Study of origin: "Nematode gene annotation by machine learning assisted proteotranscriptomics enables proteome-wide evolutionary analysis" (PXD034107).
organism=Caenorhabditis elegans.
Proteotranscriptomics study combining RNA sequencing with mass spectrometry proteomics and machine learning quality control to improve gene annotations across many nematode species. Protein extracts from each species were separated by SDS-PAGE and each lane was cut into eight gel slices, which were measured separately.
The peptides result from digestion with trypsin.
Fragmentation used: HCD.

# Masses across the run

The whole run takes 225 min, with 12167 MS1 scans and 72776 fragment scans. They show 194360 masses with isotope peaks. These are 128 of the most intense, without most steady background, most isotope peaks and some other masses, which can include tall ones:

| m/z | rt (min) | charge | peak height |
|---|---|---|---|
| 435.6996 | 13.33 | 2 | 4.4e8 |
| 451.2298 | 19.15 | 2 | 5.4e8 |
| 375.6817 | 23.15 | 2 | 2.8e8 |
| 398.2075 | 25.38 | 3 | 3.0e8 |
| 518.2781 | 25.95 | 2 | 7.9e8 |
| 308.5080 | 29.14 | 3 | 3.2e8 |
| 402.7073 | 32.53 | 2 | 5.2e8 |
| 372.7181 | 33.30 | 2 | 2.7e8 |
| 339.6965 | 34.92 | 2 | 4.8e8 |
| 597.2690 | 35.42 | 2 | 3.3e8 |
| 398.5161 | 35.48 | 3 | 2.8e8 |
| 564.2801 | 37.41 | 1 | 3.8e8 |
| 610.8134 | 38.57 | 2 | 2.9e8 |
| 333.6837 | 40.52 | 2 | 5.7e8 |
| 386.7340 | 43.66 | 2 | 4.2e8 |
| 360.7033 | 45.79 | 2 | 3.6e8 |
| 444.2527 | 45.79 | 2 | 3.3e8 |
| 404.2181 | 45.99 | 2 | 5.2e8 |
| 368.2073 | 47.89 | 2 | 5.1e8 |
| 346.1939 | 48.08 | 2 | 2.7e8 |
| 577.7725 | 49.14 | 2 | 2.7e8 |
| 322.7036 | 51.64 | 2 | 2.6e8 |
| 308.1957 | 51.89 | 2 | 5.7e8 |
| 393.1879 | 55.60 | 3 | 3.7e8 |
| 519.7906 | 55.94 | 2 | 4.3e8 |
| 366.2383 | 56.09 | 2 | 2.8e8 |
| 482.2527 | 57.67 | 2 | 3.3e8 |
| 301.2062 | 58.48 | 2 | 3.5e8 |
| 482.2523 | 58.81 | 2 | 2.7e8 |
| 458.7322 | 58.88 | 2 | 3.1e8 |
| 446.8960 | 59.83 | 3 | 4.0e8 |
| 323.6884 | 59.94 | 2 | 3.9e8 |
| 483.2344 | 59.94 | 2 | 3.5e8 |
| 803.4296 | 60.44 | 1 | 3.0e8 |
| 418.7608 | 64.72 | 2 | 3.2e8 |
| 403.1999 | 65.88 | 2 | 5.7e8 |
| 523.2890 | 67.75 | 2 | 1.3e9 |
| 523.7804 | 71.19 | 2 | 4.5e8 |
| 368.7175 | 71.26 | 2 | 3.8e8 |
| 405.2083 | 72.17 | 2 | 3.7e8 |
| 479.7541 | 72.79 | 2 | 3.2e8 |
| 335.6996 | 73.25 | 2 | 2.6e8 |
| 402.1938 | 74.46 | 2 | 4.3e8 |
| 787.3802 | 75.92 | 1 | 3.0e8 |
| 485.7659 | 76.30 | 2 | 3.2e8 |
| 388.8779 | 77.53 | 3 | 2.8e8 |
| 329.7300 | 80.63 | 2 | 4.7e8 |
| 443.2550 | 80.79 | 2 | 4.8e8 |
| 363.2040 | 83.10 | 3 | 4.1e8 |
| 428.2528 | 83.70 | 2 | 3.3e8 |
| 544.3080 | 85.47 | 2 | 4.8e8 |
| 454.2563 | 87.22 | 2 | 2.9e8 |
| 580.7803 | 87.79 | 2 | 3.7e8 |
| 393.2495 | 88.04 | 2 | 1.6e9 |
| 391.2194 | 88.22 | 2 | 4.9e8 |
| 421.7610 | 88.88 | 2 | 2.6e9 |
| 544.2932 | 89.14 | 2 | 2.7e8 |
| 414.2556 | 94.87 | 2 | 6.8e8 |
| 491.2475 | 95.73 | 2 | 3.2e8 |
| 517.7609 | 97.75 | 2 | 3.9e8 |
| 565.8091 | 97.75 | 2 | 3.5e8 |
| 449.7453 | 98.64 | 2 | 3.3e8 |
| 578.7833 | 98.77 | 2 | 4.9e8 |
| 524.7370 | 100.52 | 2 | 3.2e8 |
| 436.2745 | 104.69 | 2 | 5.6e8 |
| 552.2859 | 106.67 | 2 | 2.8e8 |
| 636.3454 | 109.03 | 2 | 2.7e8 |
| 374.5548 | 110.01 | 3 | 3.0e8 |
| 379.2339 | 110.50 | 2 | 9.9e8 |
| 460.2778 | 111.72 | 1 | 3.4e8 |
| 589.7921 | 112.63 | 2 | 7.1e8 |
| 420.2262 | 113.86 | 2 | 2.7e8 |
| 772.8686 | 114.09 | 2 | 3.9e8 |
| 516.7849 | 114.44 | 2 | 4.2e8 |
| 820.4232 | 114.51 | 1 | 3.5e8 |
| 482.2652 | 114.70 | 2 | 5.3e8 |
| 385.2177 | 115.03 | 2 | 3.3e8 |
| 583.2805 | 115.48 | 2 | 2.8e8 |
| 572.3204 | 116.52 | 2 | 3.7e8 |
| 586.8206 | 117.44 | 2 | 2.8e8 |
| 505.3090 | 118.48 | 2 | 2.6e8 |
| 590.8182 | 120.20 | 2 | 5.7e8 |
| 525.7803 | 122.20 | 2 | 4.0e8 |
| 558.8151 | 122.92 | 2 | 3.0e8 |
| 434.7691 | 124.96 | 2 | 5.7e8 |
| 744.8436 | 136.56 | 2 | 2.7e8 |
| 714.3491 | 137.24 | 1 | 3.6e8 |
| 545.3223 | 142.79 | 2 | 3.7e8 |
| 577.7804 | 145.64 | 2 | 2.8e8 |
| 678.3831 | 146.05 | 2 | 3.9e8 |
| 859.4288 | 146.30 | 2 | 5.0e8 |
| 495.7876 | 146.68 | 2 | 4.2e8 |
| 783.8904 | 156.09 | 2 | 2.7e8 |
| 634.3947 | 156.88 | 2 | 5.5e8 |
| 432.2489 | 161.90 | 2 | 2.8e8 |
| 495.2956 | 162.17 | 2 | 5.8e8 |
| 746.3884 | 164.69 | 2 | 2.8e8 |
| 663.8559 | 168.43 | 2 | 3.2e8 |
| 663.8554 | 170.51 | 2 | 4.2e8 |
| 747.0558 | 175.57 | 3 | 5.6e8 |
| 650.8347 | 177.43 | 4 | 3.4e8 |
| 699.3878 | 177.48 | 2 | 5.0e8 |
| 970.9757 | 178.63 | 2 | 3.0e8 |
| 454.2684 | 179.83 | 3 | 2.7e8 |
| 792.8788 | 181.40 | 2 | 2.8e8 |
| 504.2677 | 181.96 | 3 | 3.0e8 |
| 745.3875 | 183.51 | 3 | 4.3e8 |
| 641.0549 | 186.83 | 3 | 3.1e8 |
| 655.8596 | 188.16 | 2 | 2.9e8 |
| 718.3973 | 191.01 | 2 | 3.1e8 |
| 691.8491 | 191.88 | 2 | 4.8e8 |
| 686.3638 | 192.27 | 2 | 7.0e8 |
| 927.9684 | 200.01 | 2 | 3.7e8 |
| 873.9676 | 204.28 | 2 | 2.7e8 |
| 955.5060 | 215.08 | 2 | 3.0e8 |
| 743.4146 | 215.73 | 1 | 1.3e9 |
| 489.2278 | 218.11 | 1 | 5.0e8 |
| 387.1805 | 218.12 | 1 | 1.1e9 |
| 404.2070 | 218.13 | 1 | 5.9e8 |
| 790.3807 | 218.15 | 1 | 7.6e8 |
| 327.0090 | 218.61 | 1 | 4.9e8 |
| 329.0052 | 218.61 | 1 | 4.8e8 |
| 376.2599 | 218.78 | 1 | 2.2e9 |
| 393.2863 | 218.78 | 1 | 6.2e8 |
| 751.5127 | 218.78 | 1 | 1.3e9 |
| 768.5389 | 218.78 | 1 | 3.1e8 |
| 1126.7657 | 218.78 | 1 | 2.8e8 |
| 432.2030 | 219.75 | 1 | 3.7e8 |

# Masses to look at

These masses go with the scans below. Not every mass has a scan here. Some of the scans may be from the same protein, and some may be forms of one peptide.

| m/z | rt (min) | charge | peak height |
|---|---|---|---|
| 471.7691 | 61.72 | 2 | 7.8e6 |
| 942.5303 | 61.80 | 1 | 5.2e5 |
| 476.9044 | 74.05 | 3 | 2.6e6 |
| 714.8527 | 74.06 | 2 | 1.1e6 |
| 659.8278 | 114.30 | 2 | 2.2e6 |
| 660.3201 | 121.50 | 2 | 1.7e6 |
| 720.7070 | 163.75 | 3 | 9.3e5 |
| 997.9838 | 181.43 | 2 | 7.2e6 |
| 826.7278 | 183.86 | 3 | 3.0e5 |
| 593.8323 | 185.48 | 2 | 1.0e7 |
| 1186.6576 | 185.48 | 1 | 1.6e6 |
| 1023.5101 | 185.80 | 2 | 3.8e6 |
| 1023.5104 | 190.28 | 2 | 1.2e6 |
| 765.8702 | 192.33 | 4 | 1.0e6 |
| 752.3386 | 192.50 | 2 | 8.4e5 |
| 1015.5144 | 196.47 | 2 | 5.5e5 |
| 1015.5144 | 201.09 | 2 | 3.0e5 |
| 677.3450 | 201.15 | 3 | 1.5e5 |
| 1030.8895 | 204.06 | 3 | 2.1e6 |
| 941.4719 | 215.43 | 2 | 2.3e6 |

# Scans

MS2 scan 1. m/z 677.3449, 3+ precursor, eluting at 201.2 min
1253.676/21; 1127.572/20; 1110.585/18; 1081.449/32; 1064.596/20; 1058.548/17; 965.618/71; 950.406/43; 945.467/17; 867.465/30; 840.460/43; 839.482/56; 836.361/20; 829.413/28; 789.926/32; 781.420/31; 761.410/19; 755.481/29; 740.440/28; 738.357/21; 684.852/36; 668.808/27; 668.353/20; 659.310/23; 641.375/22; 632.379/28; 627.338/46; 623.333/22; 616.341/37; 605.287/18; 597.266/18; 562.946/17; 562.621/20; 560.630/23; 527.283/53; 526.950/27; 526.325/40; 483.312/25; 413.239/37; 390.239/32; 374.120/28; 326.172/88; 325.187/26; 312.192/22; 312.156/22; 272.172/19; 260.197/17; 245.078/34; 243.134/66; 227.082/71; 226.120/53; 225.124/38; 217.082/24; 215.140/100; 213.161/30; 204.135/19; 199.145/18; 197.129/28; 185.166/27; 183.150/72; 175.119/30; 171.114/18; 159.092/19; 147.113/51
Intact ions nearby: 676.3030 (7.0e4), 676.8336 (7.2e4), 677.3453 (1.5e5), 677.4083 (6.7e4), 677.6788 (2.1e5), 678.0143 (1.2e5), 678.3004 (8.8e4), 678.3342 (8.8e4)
Labelled peaks: y1 147.113, y6 605.287, y8 836.361, y9 950.406, y10 1081.449, b2 243.134, b4 413.239, b5 526.325, y7-NH3 659.310, b2-H2O 225.124, a2 215.140, int. PVGA 325.187
Peptide: [+42.0106]-ISLGLPVGAVMNC[+57.0215]ADNTGAK (0.40)
Protein: Large ribosomal subunit protein uL14 (rpl-23, P48158, Caenorhabditis elegans), if the peptide is right

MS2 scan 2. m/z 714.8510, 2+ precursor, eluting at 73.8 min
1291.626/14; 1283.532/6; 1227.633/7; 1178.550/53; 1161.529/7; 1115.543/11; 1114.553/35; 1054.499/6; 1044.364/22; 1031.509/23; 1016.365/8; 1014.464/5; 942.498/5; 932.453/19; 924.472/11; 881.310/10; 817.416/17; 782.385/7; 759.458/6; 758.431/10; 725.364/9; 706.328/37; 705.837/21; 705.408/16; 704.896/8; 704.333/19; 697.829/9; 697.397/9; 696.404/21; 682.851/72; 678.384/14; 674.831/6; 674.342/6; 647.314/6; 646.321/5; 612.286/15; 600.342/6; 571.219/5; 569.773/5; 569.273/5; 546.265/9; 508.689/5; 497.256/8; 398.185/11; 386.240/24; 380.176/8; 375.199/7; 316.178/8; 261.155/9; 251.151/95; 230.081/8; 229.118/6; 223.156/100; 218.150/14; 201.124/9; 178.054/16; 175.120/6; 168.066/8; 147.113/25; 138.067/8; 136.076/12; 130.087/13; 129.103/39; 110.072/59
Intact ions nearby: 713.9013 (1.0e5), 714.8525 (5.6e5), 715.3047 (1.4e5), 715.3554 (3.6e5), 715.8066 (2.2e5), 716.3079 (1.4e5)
Labelled peaks: y1 147.113, y2 261.155, y3 375.199, y5 546.265, y6 647.314, y7 704.333, y8 817.416, y9 932.453, y10 1031.509, y11 1178.550, y12 1291.626, y12++ 646.321, b2 251.151, b3 398.185, b4 497.256, b5 612.286, b6 725.364, b7 782.385, b10 1054.499, y1-H2O 129.103, y1-NH3 130.087, y11-CH4SO 1114.553, y11-NH3 1161.529, y12-CH4SO 1227.633, b3-H2O 380.176, a2 223.156, precursor-CH4SO++ 682.851, precursor-H2O++ 705.837, precursor-NH3++ 706.328, int. DL-CO 201.124, int. DL 229.118, Imm-H 110.072
Peptide: HIM[+15.9949]VDLGTGNNNK (0.99)
Protein: Thioredoxin-like protein (dib-1, L8E6I4, Caenorhabditis elegans)

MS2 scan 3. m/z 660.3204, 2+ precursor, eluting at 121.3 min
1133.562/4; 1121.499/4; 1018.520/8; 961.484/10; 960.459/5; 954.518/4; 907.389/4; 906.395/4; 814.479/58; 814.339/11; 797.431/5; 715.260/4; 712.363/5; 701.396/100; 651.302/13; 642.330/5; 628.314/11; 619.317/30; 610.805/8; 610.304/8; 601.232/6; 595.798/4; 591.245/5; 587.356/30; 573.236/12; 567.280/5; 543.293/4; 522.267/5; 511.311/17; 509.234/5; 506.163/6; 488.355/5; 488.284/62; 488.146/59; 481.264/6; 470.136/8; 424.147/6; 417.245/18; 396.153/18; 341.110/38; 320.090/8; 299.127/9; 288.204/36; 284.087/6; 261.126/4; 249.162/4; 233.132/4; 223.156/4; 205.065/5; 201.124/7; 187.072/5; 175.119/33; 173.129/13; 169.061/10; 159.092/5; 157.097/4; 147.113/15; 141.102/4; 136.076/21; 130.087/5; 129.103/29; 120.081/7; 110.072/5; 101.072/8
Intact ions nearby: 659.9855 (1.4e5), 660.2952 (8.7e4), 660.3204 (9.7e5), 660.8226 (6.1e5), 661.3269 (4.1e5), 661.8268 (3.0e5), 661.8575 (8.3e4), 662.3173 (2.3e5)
Labelled peaks: y1 175.119, y2 288.204, y3 417.245, y4 488.284, y5 587.356, y6 701.396, y7 814.479, y8++ 481.264, y10 1133.562, y10++ 567.280, y11++ 595.798, b2 187.072, b5 506.163, b2-H2O 169.061, b3-H2O 284.087, b4-H2O 341.110, b5-H2O 488.146, b6-H2O 601.232, b8-H2O 814.339, precursor-H2O++ 651.302, int. GM[+15.9949] 205.065, int. M[+15.9949]I-CO 233.132, int. M[+15.9949]I 261.126, int. N[+0.9840]GM[+15.9949] 320.090
Peptide: EGN[+0.9840]GM[+15.9949]INVAELR (0.99)
Protein: Myosin-2 essential light chain (mlc-5, Q9XVI9, Caenorhabditis elegans)

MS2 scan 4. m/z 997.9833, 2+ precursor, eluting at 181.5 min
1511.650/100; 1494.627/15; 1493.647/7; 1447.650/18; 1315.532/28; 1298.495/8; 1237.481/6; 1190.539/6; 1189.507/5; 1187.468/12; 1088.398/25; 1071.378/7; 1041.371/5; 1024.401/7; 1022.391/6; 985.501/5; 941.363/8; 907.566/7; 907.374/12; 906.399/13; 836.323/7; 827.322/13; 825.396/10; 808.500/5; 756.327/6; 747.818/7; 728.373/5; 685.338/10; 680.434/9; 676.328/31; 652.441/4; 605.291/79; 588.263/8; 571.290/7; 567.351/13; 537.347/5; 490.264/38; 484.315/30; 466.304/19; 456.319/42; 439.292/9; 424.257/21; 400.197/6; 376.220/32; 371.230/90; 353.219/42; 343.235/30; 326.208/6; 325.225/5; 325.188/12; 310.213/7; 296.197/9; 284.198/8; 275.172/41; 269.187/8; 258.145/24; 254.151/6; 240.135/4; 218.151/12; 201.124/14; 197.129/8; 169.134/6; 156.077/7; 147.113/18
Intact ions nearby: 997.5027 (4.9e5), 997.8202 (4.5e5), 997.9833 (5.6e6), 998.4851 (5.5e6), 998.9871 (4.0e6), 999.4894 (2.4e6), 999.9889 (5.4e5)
Labelled peaks: y1 147.113, y2 218.151, y3 275.172, y4 376.220, y5 490.264, y6 605.291, y7 676.328, y8 827.322, y9 941.363, y10 1088.398, y11 1187.468, y13 1315.532, y15 1511.650, y15++ 756.327, b2 201.124, b4 371.230, b5 484.315, b7 680.434, b9 808.500, b10 907.566, y3-NH3 258.145, y6-NH3 588.263, y10-CH4SO 1024.401, y10-NH3 1071.378, y13-NH3 1298.495, y15-CH4SO 1447.650, y15-H2O 1493.647, y15-NH3 1494.627, y15-NH3++ 747.818, b3-H2O 296.197, b4-H2O 353.219, b5-H2O 466.304, a4 343.235, a5 456.319, a7 652.441, int. PV-CO 169.134, int. PV 197.129, int. PVG 254.151, int. LGL 284.198, int. LPV 310.213, int. PVGA 325.188, int. PVGAV 424.257, int. PVGAVM[+15.9949] 571.290
Peptide: ISLGLPVGAVM[+15.9949]NC[+47.9847]ADNTGAK (0.90)
Protein: Large ribosomal subunit protein uL14 (rpl-23, P48158, Caenorhabditis elegans)

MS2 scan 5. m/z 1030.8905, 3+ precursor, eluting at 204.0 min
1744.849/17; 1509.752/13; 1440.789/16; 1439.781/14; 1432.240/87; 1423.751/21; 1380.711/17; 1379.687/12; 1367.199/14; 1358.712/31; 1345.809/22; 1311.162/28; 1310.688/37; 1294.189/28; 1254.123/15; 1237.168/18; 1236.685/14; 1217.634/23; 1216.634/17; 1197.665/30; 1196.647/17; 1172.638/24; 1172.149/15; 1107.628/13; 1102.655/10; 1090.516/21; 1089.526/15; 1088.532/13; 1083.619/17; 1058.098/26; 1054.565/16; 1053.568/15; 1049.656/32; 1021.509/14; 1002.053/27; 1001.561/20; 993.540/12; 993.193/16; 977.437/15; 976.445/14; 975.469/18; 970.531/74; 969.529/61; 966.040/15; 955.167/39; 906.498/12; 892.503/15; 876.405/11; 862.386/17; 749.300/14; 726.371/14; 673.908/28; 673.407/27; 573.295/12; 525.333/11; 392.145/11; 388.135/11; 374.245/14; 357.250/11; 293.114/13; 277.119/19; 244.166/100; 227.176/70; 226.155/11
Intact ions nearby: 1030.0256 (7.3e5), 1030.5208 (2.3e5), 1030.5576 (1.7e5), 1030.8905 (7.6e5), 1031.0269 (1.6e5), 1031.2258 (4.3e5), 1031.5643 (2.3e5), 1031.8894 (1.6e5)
Labelled peaks: nothing assigned
Peptide: no peptide assigned

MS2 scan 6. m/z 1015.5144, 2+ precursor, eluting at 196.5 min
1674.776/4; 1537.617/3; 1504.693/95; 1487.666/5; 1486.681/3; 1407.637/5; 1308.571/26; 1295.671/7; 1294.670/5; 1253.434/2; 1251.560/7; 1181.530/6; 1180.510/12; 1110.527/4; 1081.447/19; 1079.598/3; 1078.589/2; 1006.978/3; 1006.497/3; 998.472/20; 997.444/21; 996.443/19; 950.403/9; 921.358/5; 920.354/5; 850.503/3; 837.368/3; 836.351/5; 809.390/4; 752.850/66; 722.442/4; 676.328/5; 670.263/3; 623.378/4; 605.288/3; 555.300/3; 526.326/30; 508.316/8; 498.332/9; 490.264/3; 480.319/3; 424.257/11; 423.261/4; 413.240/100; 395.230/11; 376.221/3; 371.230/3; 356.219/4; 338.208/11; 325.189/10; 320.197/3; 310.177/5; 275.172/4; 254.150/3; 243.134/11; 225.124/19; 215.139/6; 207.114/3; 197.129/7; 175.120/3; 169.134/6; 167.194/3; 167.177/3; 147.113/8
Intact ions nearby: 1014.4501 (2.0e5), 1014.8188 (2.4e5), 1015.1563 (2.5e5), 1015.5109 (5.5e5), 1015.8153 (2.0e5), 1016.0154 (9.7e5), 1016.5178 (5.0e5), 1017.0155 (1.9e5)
Compared with scan 4, this peptide measures about 35.06 Da heavier. Recurring here: scan 4's y1, y3, y4, y5, y6 and y7.
Labelled peaks: y1 147.113, y3 275.172, y4 376.221, y5 490.264, y6 605.288, y7 676.328, y8 836.351, y9 950.403, y10 1081.447, y11 1180.510, y12 1251.560, y13 1308.571, y14 1407.637, y15 1504.693, y15++ 752.850, y16++ 809.390, b2 243.134, b3 356.219, b4 413.240, b5 526.326, b6 623.378, b7 722.442, b9 850.503, y15-H2O 1486.681, y15-NH3 1487.666, b2-H2O 225.124, b3-H2O 338.208, b4-H2O 395.230, b5-H2O 508.316, a2 215.139, a5 498.332, precursor-H2O++ 1006.497, int. PV-CO 169.134, int. PV 197.129, int. PVG 254.150, int. PVGA 325.189, int. SLGL 371.230, int. PVGAV 424.257, int. PVGAVM 555.300
Peptide: [+42.0106]-ISLGLPVGAVMNC[+57.0215]ADNTGAK (0.80)
Protein: Large ribosomal subunit protein uL14 (rpl-23, P48158, Caenorhabditis elegans), if the peptide is right

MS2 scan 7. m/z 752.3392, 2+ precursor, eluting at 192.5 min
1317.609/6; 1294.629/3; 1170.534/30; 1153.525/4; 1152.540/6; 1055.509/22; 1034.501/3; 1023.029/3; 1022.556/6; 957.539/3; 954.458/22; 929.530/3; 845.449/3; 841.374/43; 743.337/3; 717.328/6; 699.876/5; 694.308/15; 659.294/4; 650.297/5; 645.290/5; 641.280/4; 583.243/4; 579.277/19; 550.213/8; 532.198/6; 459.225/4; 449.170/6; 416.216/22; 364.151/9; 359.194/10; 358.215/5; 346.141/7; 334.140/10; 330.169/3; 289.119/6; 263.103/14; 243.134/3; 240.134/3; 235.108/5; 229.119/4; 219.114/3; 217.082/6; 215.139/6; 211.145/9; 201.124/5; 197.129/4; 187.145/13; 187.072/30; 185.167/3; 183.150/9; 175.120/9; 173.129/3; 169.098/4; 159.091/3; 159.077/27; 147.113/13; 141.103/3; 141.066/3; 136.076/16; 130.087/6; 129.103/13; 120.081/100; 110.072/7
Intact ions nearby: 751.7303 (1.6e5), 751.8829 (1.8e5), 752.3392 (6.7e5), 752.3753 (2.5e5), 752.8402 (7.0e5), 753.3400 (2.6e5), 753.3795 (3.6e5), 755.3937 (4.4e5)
Labelled peaks: y1 147.113, y3 359.194, y4 416.216, y5 579.277, y6 694.308, y7 841.374, y8 954.458, y9 1055.509, y10 1170.534, y11 1317.609, b2 187.072, b3 334.140, b4 449.170, b5 550.213, y1-H2O 129.103, y1-NH3 130.087, y11-H2O++ 650.297, b6-H2O 645.290, a2 159.077, precursor-H2O++ 743.337, int. TL-CO 187.145, int. TL-H2O 197.129, int. TL 215.139, int. DT 217.082, int. AF 219.114, int. FD-CO 235.108, int. FD 263.103, int. DTL 330.169, int. FDT-H2O 346.141, int. FDT 364.151, Imm-F 120.081, Imm-Y 136.076
Peptide: DAFDTLFDYGPDK (0.99)
Protein: Paralyzed arrest at two-fold protein 6 (pat-6, O16785, Caenorhabditis elegans)

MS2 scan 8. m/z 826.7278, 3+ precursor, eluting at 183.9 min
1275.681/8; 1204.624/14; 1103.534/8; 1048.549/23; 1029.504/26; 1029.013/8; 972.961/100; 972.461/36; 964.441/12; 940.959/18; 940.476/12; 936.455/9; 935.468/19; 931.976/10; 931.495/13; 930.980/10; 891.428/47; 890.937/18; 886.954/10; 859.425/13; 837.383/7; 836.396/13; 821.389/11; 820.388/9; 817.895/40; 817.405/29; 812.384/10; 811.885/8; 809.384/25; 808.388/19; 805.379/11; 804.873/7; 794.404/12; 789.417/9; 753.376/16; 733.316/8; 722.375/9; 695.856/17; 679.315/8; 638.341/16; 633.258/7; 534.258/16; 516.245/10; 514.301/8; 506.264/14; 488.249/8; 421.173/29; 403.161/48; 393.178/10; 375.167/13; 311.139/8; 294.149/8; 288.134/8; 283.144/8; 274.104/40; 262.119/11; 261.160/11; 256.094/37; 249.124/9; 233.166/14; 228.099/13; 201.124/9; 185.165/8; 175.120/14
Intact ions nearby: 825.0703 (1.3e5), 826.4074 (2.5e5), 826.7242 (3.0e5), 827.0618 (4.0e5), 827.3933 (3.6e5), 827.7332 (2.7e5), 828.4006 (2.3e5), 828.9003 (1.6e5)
Labelled peaks: y2 294.149, y7 836.396, y8 935.468, y9 1048.549, y11 1204.624, y12 1275.681, y12++ 638.341, y13++ 695.856, y14++ 753.376, y15++ 817.895, y16++ 891.428, y17++ 972.961, y18++ 1029.504, b3 274.104, b4 421.173, b5 534.258, y15-NH3++ 809.384, y16-CH4SO++ 859.425, y17-CH4SO++ 940.959, y17-NH3++ 964.441, b3-H2O 256.094, b4-H2O 403.161, b5-H2O 516.245, b6-H2O 679.315, a4 393.178, a5 506.264, int. FI-CO 233.166, int. TF 249.124, int. FI 261.160, int. YF-CO 283.144, int. YF 311.139
Peptide: DGTFIYFEDN[+0.9840]AGVIVNNKGEM[+15.9949]K (0.98)
Protein: Large ribosomal subunit protein uL14 (rpl-23, P48158, Caenorhabditis elegans)

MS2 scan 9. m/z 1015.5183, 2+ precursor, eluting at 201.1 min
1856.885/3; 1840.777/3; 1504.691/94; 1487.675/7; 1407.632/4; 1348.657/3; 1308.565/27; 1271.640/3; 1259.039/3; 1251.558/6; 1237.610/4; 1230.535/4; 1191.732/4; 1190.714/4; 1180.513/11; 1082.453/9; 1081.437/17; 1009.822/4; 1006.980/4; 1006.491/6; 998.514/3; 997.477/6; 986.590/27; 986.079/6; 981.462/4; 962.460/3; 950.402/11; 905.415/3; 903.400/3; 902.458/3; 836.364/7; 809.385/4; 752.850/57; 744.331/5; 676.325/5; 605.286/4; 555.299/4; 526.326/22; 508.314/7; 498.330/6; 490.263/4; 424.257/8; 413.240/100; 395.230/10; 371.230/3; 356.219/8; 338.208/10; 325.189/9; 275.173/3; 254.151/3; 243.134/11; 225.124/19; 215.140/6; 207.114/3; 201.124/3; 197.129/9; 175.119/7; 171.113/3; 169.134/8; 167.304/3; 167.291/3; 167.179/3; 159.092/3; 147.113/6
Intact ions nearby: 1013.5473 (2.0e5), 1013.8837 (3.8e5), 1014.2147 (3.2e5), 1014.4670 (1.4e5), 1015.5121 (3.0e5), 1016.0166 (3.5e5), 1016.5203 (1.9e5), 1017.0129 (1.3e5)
Against scan 4, the neutral mass is about 35.07 Da heavier. The peaks in common include scan 4's y1, y3, y5, y6 and y7.
Labelled peaks: y1 147.113, y3 275.173, y5 490.263, y6 605.286, y7 676.325, y8 836.364, y9 950.402, y10 1081.437, y11 1180.513, y12 1251.558, y13 1308.565, y14 1407.632, y15 1504.691, y15++ 752.850, y16++ 809.385, b2 243.134, b3 356.219, b4 413.240, b5 526.326, y2-NH3 201.124, y15-NH3 1487.675, y15-NH3++ 744.331, y19-H2O 1856.885, b2-H2O 225.124, b3-H2O 338.208, b4-H2O 395.230, b5-H2O 508.314, a2 215.140, a5 498.330, precursor-H2O++ 1006.491, precursor-NH3++ 1006.980, int. PV-CO 169.134, int. LG 171.113, int. PV 197.129, int. PVG 254.151, int. PVGA 325.189, int. SLGL 371.230, int. PVGAV 424.257, int. PVGAVM 555.299
Peptide: [+42.0106]-ISLGLPVGAVMNC[+57.0215]ADNTGAK (0.80)
Protein: Large ribosomal subunit protein uL14 (rpl-23, P48158, Caenorhabditis elegans), if the peptide is right

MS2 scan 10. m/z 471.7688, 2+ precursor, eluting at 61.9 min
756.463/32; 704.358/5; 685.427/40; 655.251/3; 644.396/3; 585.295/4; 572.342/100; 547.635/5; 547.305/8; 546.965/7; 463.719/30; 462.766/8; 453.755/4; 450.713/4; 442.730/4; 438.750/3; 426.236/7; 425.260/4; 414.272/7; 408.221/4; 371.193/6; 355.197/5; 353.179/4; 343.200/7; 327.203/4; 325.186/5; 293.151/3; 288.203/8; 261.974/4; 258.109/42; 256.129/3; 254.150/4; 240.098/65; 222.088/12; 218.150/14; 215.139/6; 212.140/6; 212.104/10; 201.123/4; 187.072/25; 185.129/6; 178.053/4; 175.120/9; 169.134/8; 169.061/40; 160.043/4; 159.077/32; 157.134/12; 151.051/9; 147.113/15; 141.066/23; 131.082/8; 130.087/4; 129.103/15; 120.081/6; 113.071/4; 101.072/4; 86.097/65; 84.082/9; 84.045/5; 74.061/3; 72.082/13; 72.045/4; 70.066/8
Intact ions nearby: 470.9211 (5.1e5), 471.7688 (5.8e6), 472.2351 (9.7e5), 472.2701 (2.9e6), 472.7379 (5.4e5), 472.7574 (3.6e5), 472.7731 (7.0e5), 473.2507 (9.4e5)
Labelled peaks: y1 147.113, y2 218.150, y4 414.272, y6 572.342, y7 685.427, y8 756.463, b2 187.072, b3 258.109, b4 371.193, y1-H2O 129.103, y1-NH3 130.087, y2-NH3 201.123, b2-H2O 169.061, b3-H2O 240.098, b4-H2O 353.179, a1 72.045, a2 159.077, a4 343.200, precursor-H2O++ 462.766, int. AI-CO 157.134, int. AI 185.129, int. IT 215.139, int. GPV 254.150, int. TGP 256.129, int. GPVA 325.186, int. TGPV 355.197, Imm-P 70.066, Imm-V 72.082, Imm-T 74.061, Imm-K-NH3 84.082, Imm-L/I 86.097
Peptide: [+42.0106]-GSAITGPVAK (0.85)
Protein: Large ribosomal subunit protein uL14 (rpl-23, P48158, Caenorhabditis elegans)

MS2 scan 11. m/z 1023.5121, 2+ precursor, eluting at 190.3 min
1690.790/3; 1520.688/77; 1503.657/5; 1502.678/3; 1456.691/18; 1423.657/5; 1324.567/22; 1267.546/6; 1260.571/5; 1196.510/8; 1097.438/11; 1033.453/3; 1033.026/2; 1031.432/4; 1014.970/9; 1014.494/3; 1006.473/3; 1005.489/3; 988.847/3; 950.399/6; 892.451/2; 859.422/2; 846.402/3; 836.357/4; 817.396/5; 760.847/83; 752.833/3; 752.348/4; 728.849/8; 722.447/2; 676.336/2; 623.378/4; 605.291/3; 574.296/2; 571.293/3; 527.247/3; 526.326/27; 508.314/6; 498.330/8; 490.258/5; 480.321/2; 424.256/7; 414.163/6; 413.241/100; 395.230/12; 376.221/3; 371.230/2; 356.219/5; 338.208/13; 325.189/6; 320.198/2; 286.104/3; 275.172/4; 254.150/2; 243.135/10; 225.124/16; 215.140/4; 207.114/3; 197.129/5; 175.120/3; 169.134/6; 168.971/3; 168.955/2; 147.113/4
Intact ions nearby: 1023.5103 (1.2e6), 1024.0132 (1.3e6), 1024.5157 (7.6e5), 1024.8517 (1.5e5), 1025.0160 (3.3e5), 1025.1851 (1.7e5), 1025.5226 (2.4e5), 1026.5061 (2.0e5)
Relative to scan 4, this peptide measures about 51.06 Da heavier. The peaks in common include scan 4's y1, y3, y4, y5 and y6.
Labelled peaks: y1 147.113, y3 275.172, y4 376.221, y5 490.258, y6 605.291, y8 836.357, y9 950.399, y10 1097.438, y11 1196.510, y12 1267.546, y13 1324.567, y15 1520.688, y15++ 760.847, y16++ 817.396, y17 1690.790, b2 243.135, b3 356.219, b4 413.241, b5 526.326, b6 623.378, b7 722.447, y13-CH4SO 1260.571, y15-CH4SO 1456.691, y15-H2O 1502.678, y15-NH3 1503.657, y15-CH4SO++ 728.849, b2-H2O 225.124, b3-H2O 338.208, b4-H2O 395.230, b5-H2O 508.314, a2 215.140, a5 498.330, precursor-H2O++ 1014.494, int. PV-CO 169.134, int. PV 197.129, int. PVG 254.150, int. PVGA 325.189, int. SLGL 371.230, int. PVGAV 424.256, int. PVGAVM[+15.9949] 571.293
Peptide: [+42.0106]-ISLGLPVGAVM[+15.9949]NC[+57.0215]ADNTGAK (0.75)
Protein: Large ribosomal subunit protein uL14 (rpl-23, P48158, Caenorhabditis elegans), if the peptide is right

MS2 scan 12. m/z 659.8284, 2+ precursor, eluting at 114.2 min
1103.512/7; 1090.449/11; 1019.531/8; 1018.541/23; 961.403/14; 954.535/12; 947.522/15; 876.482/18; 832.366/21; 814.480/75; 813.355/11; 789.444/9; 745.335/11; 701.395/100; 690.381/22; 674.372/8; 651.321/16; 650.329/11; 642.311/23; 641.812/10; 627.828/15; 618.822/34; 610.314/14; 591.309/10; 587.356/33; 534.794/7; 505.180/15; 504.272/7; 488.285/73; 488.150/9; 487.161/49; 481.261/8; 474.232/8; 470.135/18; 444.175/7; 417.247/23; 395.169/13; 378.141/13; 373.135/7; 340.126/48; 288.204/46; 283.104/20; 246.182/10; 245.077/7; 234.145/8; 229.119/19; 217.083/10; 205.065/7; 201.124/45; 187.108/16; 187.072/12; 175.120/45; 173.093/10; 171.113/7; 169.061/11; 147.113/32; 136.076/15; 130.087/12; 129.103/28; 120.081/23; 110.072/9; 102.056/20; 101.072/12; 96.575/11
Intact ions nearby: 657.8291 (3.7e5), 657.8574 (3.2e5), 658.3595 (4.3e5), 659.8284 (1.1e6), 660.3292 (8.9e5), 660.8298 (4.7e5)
Against scan 3, this peptide measures about 0.98 Da lighter. Shared peaks include that scan's y1, y2, y3, y4, y5, y6, y7 and y8++.
Labelled peaks: y1 175.120, y2 288.204, y3 417.247, y4 488.285, y5 587.356, y6 701.395, y7 814.480, y8++ 481.261, y9 1018.541, b2 187.072, y9-CH4SO 954.535, b2-H2O 169.061, b3-H2O 283.104, b4-H2O 340.126, b5-H2O 487.161, b5-NH3 488.150, b8-H2O 813.355, a1 102.056, precursor-CH4SO++ 627.828, int. VA 171.113, int. GM[+15.9949] 205.065
Peptide: EGNGM[+15.9949]INVAELR (0.99)
Protein: Myosin-2 essential light chain (mlc-5, Q9XVI9, Caenorhabditis elegans)

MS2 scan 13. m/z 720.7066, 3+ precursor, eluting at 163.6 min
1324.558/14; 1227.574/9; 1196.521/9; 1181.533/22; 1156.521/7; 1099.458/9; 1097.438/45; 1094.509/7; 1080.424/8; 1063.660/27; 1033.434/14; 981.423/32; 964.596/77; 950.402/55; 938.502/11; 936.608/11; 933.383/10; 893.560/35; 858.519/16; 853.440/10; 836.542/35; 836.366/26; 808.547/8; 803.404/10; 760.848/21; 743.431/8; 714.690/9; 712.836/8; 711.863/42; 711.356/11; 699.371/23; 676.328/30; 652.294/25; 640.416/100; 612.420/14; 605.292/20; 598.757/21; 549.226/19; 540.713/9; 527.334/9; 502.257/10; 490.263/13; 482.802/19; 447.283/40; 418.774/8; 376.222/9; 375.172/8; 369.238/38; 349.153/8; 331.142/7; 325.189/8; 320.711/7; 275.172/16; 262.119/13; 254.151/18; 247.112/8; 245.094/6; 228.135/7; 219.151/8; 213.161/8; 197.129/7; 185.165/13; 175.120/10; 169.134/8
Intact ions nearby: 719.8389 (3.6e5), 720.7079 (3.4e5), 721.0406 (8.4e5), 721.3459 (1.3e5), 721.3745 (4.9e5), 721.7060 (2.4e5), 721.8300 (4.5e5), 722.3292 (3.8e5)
Relative to scan 4, the neutral mass is about 165.15 Da heavier. Shared peaks include that scan's y3, y4, y5, y6 and y7.
Labelled peaks: y3 275.172, y4 376.222, y5 490.263, y6 605.292, y7 676.328, y8 836.366, y9 950.402, y10 1097.438, y10++ 549.226, y11++ 598.757, y13 1324.558, y15++ 760.848, b5 527.334, b6 640.416, b6++ 320.711, b7++ 369.238, b8 836.542, b8++ 418.774, b9 893.560, b9++ 447.283, b10 964.596, b10++ 482.802, b11 1063.660, y9-NH3 933.383, y10-CH4SO 1033.434, y10-NH3++ 540.713, a6 612.420, a8 808.547, a10 936.608, precursor-CH4SO+++ 699.371, int. PV-CO 169.134, int. PV 197.129, int. VGA 228.135, int. VM[+15.9949] 247.112, int. PVG 254.151, int. PVGA 325.189, int. GAVM[+15.9949] 375.172
Peptide: RISLGLPVGAVM[+15.9949]NC[+57.0215]ADNTGAK (0.99)
Protein: Large ribosomal subunit protein uL14 (rpl-23, P48158, Caenorhabditis elegans)

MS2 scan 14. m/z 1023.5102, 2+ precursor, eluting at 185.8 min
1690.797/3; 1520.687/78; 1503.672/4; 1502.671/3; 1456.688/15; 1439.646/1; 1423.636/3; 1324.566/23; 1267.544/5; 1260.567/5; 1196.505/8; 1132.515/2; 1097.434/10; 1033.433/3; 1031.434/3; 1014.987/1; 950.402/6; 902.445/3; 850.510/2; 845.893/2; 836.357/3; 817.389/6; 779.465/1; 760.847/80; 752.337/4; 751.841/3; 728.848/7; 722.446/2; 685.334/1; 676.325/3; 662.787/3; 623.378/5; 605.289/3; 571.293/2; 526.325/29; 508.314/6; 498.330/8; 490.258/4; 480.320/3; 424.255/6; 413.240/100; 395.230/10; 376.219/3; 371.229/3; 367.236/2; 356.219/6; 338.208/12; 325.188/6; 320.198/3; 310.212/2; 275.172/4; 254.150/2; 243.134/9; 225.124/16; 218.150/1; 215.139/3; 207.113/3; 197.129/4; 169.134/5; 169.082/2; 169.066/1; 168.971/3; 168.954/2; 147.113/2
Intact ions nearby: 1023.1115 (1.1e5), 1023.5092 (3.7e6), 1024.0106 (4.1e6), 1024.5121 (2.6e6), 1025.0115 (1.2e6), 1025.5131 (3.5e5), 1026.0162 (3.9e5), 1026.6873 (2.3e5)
Relative to scan 4, the neutral mass is about 51.05 Da heavier. Shared peaks include scan 4's y1, y2, y3, y4, y5, y6 and y7.
Labelled peaks: y1 147.113, y2 218.150, y3 275.172, y4 376.219, y5 490.258, y6 605.289, y7 676.325, y8 836.357, y9 950.402, y10 1097.434, y11 1196.505, y12 1267.544, y13 1324.566, y13++ 662.787, y14 1423.636, y15 1520.687, y15++ 760.847, y16++ 817.389, y17 1690.797, y17++ 845.893, y18++ 902.445, b2 243.134, b3 356.219, b4 413.240, b5 526.325, b6 623.378, b7 722.446, b8 779.465, b9 850.510, y10-CH4SO 1033.433, y13-CH4SO 1260.567, y15-CH4SO 1456.688, y15-H2O 1502.671, y15-NH3 1503.672, y15-CH4SO++ 728.848, y15-H2O++ 751.841, y15-NH3++ 752.337, b2-H2O 225.124, b3-H2O 338.208, b4-H2O 395.230, b5-H2O 508.314, a2 215.139, a5 498.330, precursor-NH3++ 1014.987, int. PV-CO 169.134, int. PV 197.129, int. PVG 254.150, int. LPV 310.212, int. PVGA 325.188, int. GLPV 367.236, int. SLGL 371.229, int. PVGAV 424.255, int. PVGAVM[+15.9949] 571.293
Peptide: [+42.0106]-ISLGLPVGAVM[+15.9949]NC[+57.0215]ADNTGAK (0.75)
Protein: Large ribosomal subunit protein uL14 (rpl-23, P48158, Caenorhabditis elegans), if the peptide is right

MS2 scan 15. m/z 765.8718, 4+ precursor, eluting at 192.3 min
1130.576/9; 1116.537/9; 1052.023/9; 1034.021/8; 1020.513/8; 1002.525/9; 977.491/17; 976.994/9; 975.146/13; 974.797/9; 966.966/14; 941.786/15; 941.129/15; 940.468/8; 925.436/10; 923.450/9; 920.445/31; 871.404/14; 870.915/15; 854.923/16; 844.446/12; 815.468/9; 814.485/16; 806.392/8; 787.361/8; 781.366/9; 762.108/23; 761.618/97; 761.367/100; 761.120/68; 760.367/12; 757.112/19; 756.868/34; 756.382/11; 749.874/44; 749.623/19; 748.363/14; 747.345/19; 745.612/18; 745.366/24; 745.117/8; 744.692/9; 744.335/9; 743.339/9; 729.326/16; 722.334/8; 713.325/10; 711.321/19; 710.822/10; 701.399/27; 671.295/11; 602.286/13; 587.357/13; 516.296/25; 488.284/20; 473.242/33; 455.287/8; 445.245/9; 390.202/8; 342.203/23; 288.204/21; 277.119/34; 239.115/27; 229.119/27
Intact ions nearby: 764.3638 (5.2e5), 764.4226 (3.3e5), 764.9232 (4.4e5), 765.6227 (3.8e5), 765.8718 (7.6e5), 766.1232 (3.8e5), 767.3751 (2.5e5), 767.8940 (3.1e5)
Labelled peaks: y2 288.204, y4 488.284, y5 587.357, y6 701.399, y7 814.485, y9 1002.525, b2 239.115, b6 743.339, b13++ 756.868, precursor-NH3++++ 761.120, precursor-NH3++++ isotope 761.367, precursor-NH3++++ 2nd isotope 761.618
Peptide: HTVEEFVEGLSHFDKEGN[+0.9840]GMINVAELR as its M+2 isotope (0.85)
Protein: Myosin-2 essential light chain (mlc-5, Q9XVI9, Caenorhabditis elegans)

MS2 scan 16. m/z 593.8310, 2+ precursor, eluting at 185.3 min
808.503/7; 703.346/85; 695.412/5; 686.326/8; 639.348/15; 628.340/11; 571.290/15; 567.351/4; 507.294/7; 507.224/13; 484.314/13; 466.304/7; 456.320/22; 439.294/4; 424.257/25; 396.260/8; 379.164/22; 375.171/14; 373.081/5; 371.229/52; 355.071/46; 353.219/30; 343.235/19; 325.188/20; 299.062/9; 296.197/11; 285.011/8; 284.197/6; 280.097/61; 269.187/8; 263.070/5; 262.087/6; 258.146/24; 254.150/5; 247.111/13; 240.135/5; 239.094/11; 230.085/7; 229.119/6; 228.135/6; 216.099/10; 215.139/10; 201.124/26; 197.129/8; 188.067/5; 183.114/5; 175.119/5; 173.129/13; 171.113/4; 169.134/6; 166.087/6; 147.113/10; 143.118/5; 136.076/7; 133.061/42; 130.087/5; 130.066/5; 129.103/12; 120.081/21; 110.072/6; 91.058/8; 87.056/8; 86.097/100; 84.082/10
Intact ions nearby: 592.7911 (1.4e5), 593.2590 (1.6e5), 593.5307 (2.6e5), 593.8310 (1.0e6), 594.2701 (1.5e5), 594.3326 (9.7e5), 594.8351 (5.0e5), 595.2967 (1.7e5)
Against scan 4, this peptide measures about 808.30 Da lighter. The peaks in common include that scan's b2, b4 and b5. Shifted by that mass: that scan's y9 to 133.061 (y1 here), y10 to 280.097 (y2 here), y11 to 379.164 (y3 here), y13 to 507.224 (y5 here), y15 to 703.346 (y7 here).
Labelled peaks: y1 133.061, y2 280.097, y3 379.164, y5 507.224, y7 703.346, b2 201.124, b4 371.229, b5 484.314, y2-CH4SO 216.099, y2-H2O 262.087, y2-NH3 263.070, y7-CH4SO 639.348, y7-NH3 686.326, b2-H2O 183.114, b3-H2O 296.197, b4-H2O 353.219, b5-H2O 466.304, a2 173.129, a4 343.235, a5 456.320, int. LG-CO 143.118, int. PV-CO 169.134, int. LG 171.113, int. PV 197.129, int. VGA 228.135, int. SLG-H2O 240.135, int. VM[+15.9949] 247.111, int. PVG 254.150, int. SLG 258.146, int. LGL 284.197, int. PVGA 325.188, int. GAVM[+15.9949] 375.171, int. PVGAV 424.257, int. PVGAVM[+15.9949] 571.290, Imm-L/I 86.097, Imm-N 87.056
Peptide: ISLGLPVGAVM[+15.9949]N (0.99)
Protein: Large ribosomal subunit protein uL14 (rpl-23, P48158, Caenorhabditis elegans)

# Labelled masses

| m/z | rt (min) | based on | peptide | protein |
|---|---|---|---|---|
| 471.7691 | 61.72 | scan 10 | [+42.0106]-GSAITGPVAK | rpl-23 |
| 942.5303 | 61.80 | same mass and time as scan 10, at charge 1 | [+42.0106]-GSAITGPVAK | rpl-23 |
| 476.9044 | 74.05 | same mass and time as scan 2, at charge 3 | HIM[+15.9949]VDLGTGNNNK | dib-1 |
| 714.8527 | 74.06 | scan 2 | HIM[+15.9949]VDLGTGNNNK | dib-1 |
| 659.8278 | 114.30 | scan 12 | EGNGM[+15.9949]INVAELR | mlc-5 |
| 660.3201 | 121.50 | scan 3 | EGN[+0.9840]GM[+15.9949]INVAELR | mlc-5 |
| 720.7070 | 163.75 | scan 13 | RISLGLPVGAVM[+15.9949]NC[+57.0215]ADNTGAK | rpl-23 |
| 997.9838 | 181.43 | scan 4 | ISLGLPVGAVM[+15.9949]NC[+47.9847]ADNTGAK | rpl-23 |
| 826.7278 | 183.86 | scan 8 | DGTFIYFEDN[+0.9840]AGVIVNNKGEM[+15.9949]K | rpl-23 |
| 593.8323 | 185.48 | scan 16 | ISLGLPVGAVM[+15.9949]N | rpl-23 |
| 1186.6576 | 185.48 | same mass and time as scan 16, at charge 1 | ISLGLPVGAVM[+15.9949]N | rpl-23 |
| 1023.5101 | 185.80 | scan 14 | [+42.0106]-ISLGLPVGAVM[+15.9949]NC[+57.0215]ADNTGAK (uncertain) | rpl-23, if the peptide is right |
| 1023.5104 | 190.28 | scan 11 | [+42.0106]-ISLGLPVGAVM[+15.9949]NC[+57.0215]ADNTGAK (uncertain) | rpl-23, if the peptide is right |
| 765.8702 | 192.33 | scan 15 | HTVEEFVEGLSHFDKEGN[+0.9840]GMINVAELR as its M+2 isotope | mlc-5 |
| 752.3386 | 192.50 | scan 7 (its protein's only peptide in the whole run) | DAFDTLFDYGPDK | pat-6 (rests on one peptide) |
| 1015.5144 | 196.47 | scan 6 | [+42.0106]-ISLGLPVGAVMNC[+57.0215]ADNTGAK (uncertain) | rpl-23, if the peptide is right |
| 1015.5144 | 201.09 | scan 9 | [+42.0106]-ISLGLPVGAVMNC[+57.0215]ADNTGAK (uncertain) | rpl-23, if the peptide is right |
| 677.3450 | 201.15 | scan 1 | [+42.0106]-ISLGLPVGAVMNC[+57.0215]ADNTGAK (only a guess) | rpl-23, if the peptide is right |
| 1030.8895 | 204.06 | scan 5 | unassigned | - |
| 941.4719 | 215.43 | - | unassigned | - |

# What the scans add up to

- Scans 3, 12 and 15: 2 peptides of Myosin-2 essential light chain (mlc-5, Q9XVI9, Caenorhabditis elegans). These scans cover residues 75-101 of its 142 residues.
- Scans 4, 8, 10, 13 and 16: 5 peptides of Large ribosomal subunit protein uL14 (rpl-23, P48158, Caenorhabditis elegans). These scans cover residues 15-35 and 92-123 of its 140 residues. Scans 1, 6, 9, 11 and 14 may belong here too.